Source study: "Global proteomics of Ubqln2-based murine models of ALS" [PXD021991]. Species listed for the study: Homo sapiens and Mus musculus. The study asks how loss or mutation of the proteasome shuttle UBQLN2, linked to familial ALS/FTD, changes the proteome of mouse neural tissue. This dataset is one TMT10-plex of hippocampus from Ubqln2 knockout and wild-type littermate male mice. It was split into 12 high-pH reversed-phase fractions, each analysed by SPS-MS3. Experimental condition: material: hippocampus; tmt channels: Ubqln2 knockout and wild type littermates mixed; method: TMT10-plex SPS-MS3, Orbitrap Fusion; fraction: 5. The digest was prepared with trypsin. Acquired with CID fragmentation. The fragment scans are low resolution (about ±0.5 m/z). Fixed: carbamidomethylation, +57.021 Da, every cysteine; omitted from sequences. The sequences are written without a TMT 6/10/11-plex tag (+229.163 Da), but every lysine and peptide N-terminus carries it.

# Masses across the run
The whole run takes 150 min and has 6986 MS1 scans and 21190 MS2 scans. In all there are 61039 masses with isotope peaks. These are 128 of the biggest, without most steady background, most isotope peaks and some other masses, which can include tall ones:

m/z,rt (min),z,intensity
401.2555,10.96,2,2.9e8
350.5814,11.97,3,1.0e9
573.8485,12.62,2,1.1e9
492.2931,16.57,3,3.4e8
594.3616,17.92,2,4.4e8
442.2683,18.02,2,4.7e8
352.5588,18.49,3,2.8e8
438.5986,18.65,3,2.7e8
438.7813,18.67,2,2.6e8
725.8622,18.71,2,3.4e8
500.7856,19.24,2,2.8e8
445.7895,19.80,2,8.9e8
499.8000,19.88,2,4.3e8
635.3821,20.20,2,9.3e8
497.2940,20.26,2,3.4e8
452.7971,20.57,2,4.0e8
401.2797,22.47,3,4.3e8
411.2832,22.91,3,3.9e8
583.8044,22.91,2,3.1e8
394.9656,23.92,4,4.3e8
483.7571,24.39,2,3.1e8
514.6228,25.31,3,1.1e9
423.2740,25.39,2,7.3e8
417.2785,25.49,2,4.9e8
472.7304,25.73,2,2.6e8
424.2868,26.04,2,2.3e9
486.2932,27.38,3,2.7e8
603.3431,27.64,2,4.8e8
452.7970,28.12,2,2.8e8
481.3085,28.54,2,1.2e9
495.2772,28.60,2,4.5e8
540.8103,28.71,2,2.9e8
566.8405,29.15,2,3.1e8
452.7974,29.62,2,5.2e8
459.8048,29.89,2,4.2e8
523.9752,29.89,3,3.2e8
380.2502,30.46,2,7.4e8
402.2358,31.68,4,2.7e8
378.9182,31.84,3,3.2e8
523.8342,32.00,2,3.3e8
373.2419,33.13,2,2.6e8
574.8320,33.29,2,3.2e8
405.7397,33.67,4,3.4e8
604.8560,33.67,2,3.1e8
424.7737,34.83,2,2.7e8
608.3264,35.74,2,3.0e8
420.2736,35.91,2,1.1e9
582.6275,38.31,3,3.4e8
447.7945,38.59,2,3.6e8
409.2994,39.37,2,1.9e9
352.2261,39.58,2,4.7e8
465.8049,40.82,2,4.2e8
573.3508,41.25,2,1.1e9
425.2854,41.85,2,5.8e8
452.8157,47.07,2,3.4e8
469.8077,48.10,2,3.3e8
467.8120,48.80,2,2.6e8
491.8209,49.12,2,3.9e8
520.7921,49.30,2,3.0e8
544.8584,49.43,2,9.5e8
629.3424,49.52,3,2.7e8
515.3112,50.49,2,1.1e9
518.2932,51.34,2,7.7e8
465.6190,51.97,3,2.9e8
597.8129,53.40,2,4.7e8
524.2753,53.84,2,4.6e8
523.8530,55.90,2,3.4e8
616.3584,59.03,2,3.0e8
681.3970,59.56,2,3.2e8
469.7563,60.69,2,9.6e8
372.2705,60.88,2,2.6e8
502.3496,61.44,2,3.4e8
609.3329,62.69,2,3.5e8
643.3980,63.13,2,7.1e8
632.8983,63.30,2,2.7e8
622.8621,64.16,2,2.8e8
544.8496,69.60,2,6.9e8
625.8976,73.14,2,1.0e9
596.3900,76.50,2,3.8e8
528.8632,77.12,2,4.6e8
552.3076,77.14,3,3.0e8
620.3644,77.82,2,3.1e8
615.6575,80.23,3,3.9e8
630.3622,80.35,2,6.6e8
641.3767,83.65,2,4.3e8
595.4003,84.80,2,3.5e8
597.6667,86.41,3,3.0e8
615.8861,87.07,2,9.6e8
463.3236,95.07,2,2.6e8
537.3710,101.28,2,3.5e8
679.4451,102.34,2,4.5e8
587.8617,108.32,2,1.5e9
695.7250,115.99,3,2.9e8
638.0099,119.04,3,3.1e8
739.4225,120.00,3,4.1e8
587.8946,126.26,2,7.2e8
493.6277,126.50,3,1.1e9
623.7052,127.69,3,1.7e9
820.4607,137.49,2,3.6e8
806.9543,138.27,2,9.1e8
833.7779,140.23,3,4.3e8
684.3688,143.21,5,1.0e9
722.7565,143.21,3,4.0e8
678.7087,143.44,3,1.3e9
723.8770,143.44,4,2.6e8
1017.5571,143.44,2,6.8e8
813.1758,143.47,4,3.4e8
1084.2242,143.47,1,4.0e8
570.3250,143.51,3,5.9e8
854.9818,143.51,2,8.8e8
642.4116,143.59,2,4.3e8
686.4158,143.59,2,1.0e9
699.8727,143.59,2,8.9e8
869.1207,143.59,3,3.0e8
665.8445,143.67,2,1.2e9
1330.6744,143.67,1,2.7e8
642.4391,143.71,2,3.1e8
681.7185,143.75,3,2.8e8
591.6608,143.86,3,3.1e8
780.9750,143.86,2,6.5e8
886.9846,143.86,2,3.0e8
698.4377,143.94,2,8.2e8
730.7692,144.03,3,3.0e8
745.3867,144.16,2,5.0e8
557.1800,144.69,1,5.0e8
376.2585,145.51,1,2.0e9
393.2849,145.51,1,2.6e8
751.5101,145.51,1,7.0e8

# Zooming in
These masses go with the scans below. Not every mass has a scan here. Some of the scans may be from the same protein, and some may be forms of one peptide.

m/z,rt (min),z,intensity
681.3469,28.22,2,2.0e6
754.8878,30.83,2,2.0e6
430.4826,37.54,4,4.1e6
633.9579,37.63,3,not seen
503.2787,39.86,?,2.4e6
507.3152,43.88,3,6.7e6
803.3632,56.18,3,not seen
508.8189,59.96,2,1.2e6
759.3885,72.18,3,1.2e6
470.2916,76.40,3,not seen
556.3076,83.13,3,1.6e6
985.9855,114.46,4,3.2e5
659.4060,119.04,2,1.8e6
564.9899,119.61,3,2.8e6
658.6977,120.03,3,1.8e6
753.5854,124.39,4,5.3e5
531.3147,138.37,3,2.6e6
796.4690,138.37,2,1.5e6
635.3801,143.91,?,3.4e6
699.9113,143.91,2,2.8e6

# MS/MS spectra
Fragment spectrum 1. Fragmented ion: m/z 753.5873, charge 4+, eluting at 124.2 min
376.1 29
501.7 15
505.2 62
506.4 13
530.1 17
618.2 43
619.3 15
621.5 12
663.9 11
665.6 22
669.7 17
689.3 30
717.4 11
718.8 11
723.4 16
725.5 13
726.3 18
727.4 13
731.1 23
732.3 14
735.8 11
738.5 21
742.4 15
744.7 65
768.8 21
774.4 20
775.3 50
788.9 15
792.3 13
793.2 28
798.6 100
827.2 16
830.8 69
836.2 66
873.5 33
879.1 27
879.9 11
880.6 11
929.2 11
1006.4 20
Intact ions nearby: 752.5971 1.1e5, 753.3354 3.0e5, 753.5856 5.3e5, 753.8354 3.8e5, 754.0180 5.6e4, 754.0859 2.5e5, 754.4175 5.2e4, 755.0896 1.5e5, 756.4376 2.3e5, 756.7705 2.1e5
Interpreted peaks: none
Proposed sequence: no confident match

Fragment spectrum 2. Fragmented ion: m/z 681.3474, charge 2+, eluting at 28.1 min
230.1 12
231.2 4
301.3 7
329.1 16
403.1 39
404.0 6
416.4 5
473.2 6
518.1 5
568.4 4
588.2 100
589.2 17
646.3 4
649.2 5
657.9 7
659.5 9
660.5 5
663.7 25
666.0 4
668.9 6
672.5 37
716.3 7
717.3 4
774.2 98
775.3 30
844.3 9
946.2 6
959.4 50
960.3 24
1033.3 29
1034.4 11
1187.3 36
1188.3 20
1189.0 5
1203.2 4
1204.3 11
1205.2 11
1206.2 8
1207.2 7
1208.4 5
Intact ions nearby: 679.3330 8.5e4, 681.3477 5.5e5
Interpreted peaks: 403.1 y3, 518.1 y4, 774.2 y7, 946.2 y9, 1033.3 y10, 329.1 b1, 473.2 b3, 588.2 b4, 716.3 b6, 844.3 b7, 959.4 b8, 1187.3 b10, 301.3 a1, 672.5 p-H2O^2, 404.0 y3 iso1, 589.2 b4 iso1, 775.3 y7 iso1, 960.3 b8 iso1, 1034.4 y10 iso1, 1188.3 b10 iso1
Proposed sequence: VSGDGAQDLDR (near certain, 99%)
From: Insulin receptor substrate 2 (Irs2, P81122)

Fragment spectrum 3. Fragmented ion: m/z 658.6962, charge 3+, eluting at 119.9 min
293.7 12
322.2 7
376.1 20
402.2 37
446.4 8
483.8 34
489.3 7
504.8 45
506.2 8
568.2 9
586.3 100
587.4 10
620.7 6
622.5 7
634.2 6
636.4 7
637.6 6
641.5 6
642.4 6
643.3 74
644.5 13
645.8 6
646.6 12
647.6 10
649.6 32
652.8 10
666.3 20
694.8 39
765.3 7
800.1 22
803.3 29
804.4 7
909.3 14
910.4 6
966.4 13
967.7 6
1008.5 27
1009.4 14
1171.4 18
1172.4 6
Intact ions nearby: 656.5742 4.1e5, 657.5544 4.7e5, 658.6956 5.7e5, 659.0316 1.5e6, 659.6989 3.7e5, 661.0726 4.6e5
Interpreted peaks: 376.1 y1, 489.3 y2, 586.3 y3, 293.7 y3^2, 643.3 y4, 322.2 y4^2, 803.3 y5, 402.2 y5^2, 966.4 y6, 483.8 y6^2, 506.2 b2, 765.3 b5, 909.3 b7, 1008.5 b8, 504.8 b8^2, 1171.4 b9, 666.3 b10^2, 694.8 b11^2, 800.1 b13^2, 568.2 y3-H2O, 646.6 y10-H2O^2, 652.8 p-H2O^3, 587.4 y3 iso1, 804.4 y5 iso1, 910.4 b7 iso1, 1009.4 b8 iso1, 1172.4 b9 iso1
Proposed sequence: YLSATSGVYCGPLK (near certain, 99%)
From: ATP-dependent RNA helicase SUPV3L1, mitochondrial (Supv3l1, Q80YD1)

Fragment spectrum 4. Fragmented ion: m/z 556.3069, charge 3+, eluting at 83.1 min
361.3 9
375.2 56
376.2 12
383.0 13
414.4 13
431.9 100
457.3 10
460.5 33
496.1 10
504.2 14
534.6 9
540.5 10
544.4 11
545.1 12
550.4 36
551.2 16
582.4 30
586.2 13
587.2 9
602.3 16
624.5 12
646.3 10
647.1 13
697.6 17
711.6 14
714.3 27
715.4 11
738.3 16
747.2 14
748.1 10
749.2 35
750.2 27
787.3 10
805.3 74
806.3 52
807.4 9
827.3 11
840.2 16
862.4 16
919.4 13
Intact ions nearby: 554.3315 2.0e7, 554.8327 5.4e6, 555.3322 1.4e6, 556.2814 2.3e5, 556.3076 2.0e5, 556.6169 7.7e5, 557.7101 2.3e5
Interpreted peaks: 383.0 y3, 496.1 y4, 840.2 y7, 457.3 b2, 714.3 b4, 827.3 b5, 711.6 b10^2, 586.2 b3 or b8^2, 550.4 p-H2O^3, 715.4 b4 iso1
Proposed sequence: NLEQISEQIHAR (near certain, 99%)
From: SH3 domain-binding protein 5-like (Sh3bp5l, Q99LH9)

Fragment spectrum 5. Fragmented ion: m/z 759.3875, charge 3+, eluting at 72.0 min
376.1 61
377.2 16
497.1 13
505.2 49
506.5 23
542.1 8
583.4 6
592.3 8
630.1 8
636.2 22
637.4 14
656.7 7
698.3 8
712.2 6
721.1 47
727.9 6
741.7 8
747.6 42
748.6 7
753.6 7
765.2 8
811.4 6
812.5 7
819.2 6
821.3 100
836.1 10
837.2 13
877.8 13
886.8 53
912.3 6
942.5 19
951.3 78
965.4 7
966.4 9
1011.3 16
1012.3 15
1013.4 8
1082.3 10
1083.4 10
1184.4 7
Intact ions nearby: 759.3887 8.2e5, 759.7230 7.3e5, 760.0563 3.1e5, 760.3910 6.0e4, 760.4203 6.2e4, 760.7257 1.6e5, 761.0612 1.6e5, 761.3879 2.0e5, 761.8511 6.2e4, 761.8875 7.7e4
Interpreted peaks: 376.1 y1, 505.2 y2, 636.2 y3, 765.2 y4, 965.4 y6, 912.3 b8, 1011.3 b9, 506.5 b9^2, 1082.3 b10, 542.1 b10^2, 592.3 b11^2, 656.7 b12^2, 721.1 b13^2, 821.3 b15^2, 886.8 b16^2, 951.3 b17^2, 819.2 y5-NH3, 497.1 b9-H2O^2, 877.8 b16-NH3^2 or b16-H2O^2, 377.2 y1 iso1
Proposed sequence: SGPPEGGTVATQEAEMEK (near certain, 99%)
From: Transcription factor 20 (Tcf20, Q9EPQ8)

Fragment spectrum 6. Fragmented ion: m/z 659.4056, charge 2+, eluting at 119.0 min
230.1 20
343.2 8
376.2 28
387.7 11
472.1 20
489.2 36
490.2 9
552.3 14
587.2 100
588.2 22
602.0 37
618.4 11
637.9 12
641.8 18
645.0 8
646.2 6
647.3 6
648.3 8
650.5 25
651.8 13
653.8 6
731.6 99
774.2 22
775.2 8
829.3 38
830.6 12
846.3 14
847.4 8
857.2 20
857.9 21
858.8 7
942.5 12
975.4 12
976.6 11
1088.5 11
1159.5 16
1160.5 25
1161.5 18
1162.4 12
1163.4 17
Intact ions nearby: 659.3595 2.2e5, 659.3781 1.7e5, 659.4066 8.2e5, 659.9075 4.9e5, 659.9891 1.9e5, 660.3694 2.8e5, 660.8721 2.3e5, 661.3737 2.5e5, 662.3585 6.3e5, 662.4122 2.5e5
Interpreted peaks: 376.2 y1, 489.2 y2, 618.4 y3, 731.6 y4, 846.3 y5, 975.4 y6, 343.2 b1, 472.1 b2, 587.2 b3, 829.3 b5, 942.5 b6, 650.5 p-H2O^2, 490.2 y2 iso1, 588.2 b3 iso1, 847.4 y5 iso1
Proposed sequence: LEDLELK (very likely, 90%) / IEDLELK (long shot, 10%)
The sequence fits with Ile and with Leu.
From: Serine/threonine-protein phosphatase 2A 56 kDa regulatory subunit epsilon isoform (Ppp2r5e, Q61151) (or a close relative)

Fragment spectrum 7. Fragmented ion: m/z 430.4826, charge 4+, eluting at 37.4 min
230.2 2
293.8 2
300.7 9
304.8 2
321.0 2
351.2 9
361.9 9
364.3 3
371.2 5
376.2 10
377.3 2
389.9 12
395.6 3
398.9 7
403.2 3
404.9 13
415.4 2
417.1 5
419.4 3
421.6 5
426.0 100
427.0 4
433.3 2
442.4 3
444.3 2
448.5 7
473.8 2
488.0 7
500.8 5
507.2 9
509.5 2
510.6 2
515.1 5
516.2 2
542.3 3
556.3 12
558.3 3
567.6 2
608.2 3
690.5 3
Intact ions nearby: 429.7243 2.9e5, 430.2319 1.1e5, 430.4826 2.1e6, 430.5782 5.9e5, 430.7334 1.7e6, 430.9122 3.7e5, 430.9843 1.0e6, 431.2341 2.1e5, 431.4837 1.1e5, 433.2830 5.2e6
Interpreted peaks: 376.2 y1, 507.2 y2, 608.2 y3, 351.2 b4^2, 556.3 b7^2, 404.9 b8^3, 426.0 p-H2O^4, 377.3 y1 iso1
Proposed sequence: RAEDLCHTMK (very likely, 95%)
From: Leucine zipper protein 1 (Luzp1, Q8R4U7)

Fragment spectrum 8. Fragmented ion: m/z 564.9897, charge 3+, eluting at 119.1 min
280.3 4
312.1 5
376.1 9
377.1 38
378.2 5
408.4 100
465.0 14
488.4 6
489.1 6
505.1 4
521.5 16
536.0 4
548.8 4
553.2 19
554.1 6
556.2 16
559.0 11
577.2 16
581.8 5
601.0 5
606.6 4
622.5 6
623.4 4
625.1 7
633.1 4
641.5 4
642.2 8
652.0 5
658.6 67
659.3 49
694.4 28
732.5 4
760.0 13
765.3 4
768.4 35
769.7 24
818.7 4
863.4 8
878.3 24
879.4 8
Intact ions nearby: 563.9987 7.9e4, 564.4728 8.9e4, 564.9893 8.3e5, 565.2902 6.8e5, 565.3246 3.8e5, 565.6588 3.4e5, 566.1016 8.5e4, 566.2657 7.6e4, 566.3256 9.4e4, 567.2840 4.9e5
Interpreted peaks: 377.1 y3, 765.3 y6, 878.3 y7, 408.4 b3^2, 465.0 b4^2, 521.5 b5^2, 658.6 b7^2, 694.4 b8^2, 760.0 b9^2, 559.0 p-H2O^3, 378.2 y3 iso1, 879.4 y7 iso1
Proposed sequence: KLDLICDAMR (near certain, 99%)
From: Elongator complex protein 1 (Elp1, Q7TT37)

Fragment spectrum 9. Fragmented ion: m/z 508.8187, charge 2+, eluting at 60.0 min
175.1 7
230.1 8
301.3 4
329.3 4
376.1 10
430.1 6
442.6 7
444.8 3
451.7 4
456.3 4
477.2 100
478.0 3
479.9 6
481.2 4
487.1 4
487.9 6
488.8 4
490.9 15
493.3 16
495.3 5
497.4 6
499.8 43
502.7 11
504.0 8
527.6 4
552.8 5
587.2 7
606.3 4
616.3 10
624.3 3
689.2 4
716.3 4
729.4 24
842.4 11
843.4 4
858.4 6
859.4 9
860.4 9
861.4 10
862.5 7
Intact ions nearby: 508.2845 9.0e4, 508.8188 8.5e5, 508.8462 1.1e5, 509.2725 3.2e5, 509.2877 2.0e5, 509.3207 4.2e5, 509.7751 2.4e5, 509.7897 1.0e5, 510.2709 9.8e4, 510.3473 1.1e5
Interpreted peaks: 175.1 y1, 716.3 y6, 301.3 b1, 430.1 b2, 616.3 b4, 729.4 b5, 842.4 b6, 499.8 p-H2O^2, 843.4 b6 iso1
Proposed sequence: AESVLLR (likely, 75%) / ALDSILR (long shot, 15%)
The fragments do not clearly separate these candidates.
From: DNA polymerase delta catalytic subunit (Pold1, P52431), if the peptide is right

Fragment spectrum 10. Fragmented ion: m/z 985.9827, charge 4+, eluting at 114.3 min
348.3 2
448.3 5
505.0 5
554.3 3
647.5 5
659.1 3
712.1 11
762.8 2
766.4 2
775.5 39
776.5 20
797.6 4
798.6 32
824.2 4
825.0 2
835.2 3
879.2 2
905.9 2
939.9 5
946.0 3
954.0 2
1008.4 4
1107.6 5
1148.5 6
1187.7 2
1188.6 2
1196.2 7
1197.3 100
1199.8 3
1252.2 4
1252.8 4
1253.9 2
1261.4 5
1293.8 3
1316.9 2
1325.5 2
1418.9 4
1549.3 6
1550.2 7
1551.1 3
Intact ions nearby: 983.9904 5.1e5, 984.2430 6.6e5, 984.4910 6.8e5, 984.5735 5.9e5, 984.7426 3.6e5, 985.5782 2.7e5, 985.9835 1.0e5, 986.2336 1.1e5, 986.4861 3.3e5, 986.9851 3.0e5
Interpreted peaks: 448.3 b6^2, 1008.4 b7, 505.0 b7^2, 1107.6 b8, 554.3 b8^2, 1293.8 b9, 647.5 b9^2, 775.5 b11^2, 1550.2 y27-H2O^2
Proposed sequence: EHAQEAIVWQQPPPTSPEPLEDEDRQTDAELR (likely, 80%)
From: Protein phosphatase 1 regulatory subunit 16A (Ppp1r16a, Q923M0), if the peptide is right

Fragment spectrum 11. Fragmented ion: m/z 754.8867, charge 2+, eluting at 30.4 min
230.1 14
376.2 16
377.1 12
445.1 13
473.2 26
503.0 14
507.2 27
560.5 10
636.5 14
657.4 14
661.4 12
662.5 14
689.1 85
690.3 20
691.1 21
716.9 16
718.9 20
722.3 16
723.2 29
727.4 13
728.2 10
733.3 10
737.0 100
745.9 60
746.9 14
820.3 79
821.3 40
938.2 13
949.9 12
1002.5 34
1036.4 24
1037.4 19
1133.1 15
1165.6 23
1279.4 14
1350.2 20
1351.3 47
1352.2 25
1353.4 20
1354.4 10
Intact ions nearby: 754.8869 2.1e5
Interpreted peaks: 376.2 y1, 507.2 y2, 723.2 y4, 820.3 y5, 1036.4 y7, 1165.6 y8, 473.2 b2, 689.1 b4, 1002.5 b7, 445.1 a2, 745.9 p-H2O^2, 690.3 b4 iso1, 821.3 y5 iso1, 1037.4 y7 iso1
Proposed sequence: NESEPSEMK (near certain, 99%)
From: Rho GTPase-activating protein 32 (Arhgap32, Q811P8)

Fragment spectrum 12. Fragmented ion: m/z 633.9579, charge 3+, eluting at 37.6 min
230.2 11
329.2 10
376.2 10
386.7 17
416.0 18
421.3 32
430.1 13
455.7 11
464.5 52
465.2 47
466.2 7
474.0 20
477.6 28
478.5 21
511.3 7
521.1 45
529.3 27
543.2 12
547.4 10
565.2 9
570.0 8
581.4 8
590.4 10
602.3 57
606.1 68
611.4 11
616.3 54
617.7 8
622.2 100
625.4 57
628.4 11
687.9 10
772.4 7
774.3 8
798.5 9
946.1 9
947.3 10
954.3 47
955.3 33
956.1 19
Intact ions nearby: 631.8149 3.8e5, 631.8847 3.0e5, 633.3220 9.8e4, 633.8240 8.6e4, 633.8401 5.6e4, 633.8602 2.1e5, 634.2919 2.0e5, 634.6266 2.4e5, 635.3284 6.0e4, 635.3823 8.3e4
Interpreted peaks: 954.3 y8, 477.6 y8^2, 521.1 y9^2, 565.2 y10^2, 772.4 b6, 474.0 b8^2, 687.9 b12^2, 625.4 b5-H2O, 955.3 y8 iso1
Proposed sequence: ASSPAESSPEDSGYMR (toss-up, 60%)
From: Insulin receptor substrate 2 (Irs2, P81122), if the peptide is right

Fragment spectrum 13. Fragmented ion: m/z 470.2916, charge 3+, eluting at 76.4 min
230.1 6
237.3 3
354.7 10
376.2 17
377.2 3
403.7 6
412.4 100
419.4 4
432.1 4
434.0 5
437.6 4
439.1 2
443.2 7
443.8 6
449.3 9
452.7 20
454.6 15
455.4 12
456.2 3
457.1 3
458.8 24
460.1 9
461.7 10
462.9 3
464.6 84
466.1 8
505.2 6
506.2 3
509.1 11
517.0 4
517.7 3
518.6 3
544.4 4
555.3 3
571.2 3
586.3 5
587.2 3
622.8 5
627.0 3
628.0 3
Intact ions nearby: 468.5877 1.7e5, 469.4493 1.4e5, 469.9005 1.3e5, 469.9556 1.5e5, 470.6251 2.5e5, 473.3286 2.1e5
Interpreted peaks: 376.2 y1, 586.3 y3, 354.7 b4^2, 412.4 b5^2, 455.4 y2-H2O, 464.6 p-H2O^3, 377.2 y1 iso1
Proposed sequence: VLEHDLPK (very likely, 85%)
From: FERM domain-containing protein 4B (Frmd4b, Q920B0)

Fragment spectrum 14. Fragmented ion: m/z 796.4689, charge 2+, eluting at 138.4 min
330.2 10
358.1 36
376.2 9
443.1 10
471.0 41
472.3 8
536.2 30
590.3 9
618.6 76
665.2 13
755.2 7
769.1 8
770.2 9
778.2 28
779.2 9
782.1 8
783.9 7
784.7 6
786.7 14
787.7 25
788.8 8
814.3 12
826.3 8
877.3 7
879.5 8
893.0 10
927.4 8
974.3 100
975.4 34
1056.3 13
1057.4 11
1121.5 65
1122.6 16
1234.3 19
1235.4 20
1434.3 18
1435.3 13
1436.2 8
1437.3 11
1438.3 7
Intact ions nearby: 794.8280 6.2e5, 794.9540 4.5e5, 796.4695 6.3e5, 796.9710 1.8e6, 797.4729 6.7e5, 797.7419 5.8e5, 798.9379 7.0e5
Interpreted peaks: 376.2 y1, 536.2 y2, 665.2 y3, 778.2 y4, 877.3 y5, 974.3 y6, 1121.5 y7, 1234.3 y8, 358.1 b1, 471.0 b2, 618.6 b3, 814.3 b5, 927.4 b6, 1056.3 b7, 330.2 a1, 443.1 a2, 590.3 a3, 779.2 y4 iso1, 975.4 y6 iso1, 1057.4 b7 iso1, 1122.6 y7 iso1
Proposed sequence: QIFPVLECK (near certain, 99%)
From: ATP-dependent RNA helicase SUPV3L1, mitochondrial (Supv3l1, Q80YD1)

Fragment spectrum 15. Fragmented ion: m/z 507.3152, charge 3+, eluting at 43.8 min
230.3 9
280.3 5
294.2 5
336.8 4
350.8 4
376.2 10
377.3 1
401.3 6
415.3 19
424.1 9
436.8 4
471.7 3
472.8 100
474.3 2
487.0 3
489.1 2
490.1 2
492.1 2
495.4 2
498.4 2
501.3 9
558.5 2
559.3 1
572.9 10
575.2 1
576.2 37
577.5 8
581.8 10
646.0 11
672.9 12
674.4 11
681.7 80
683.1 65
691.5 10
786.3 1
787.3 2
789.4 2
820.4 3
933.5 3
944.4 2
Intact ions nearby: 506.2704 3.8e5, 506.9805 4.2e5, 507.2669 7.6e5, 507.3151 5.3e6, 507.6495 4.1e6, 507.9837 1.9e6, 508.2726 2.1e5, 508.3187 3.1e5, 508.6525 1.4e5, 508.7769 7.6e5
Interpreted peaks: 376.2 y1, 576.2 y3, 691.5 y4, 820.4 y5, 933.5 y6, 294.2 b1^2, 350.8 b2^2, 415.3 b3^2, 944.4 b4, 472.8 b4^2, 572.9 b6^2, 674.4 y4-NH3, 501.3 p-H2O^3, 377.3 y1 iso1
Proposed sequence: KLEDAEK (near certain, 99%)
From: Sodium-driven chloride bicarbonate exchanger (Slc4a10, Q5DTL9) (or a close relative)

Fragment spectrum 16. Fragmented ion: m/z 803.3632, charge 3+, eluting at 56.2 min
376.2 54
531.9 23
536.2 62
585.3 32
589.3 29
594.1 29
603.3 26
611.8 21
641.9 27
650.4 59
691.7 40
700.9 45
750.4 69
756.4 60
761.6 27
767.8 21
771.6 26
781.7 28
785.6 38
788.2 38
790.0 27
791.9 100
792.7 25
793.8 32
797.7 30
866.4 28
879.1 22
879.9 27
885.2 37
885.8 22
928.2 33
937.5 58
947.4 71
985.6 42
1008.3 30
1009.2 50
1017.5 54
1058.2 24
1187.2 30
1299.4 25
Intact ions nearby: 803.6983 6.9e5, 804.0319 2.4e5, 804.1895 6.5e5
Interpreted peaks: 376.2 y1, 536.2 y2, 1008.3 y6, 611.8 y8^2, 594.1 b9^2, 1299.4 b10, 700.9 b11^2, 879.9 b14^2, 691.7 b11-H2O^2, 756.4 b12-H2O^2, 866.4 a7, 650.4 y3 or b10^2
Proposed sequence: DSSCGTGYELTEDNNCK (very likely, 90%)
From: Fibulin-1 (Fbln1, Q08879)

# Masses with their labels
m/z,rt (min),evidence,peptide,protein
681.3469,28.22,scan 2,VSGDGAQDLDR,Irs2
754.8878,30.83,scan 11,NESEPSEMK,Arhgap32
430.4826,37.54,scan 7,RAEDLCHTMK,Luzp1
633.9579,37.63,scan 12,ASSPAESSPEDSGYMR (uncertain),"Irs2, if the peptide is right"
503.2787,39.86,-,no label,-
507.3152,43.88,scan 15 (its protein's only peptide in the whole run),KLEDAEK,Slc4a10 (or a close relative) (rests on one peptide)
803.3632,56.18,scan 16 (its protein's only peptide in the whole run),DSSCGTGYELTEDNNCK,Fbln1 (rests on one peptide)
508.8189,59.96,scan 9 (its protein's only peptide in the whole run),AESVLLR (uncertain),"Pold1, if the peptide is right (rests on one peptide)"
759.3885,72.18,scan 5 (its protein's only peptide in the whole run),SGPPEGGTVATQEAEMEK,Tcf20 (rests on one peptide)
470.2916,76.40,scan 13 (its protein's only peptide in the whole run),VLEHDLPK,Frmd4b (rests on one peptide)
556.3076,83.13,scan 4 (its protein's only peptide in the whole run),NLEQISEQIHAR,Sh3bp5l (rests on one peptide)
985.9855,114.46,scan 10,EHAQEAIVWQQPPPTSPEPLEDEDRQTDAELR (uncertain),"Ppp1r16a, if the peptide is right"
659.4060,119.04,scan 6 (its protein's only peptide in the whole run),LEDLELK,Ppp2r5e (or a close relative) (rests on one peptide)
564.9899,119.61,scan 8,KLDLICDAMR,Elp1
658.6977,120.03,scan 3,YLSATSGVYCGPLK,Supv3l1
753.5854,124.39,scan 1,no label,-
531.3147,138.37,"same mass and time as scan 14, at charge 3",QIFPVLECK,Supv3l1
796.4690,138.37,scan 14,QIFPVLECK,Supv3l1
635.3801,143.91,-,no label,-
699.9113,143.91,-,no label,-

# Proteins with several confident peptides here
- Scans 3 and 14: 2 peptides of ATP-dependent RNA helicase SUPV3L1, mitochondrial (Supv3l1, Q80YD1). These scans cover residues 168-176 and 221-234 of its 779 residues.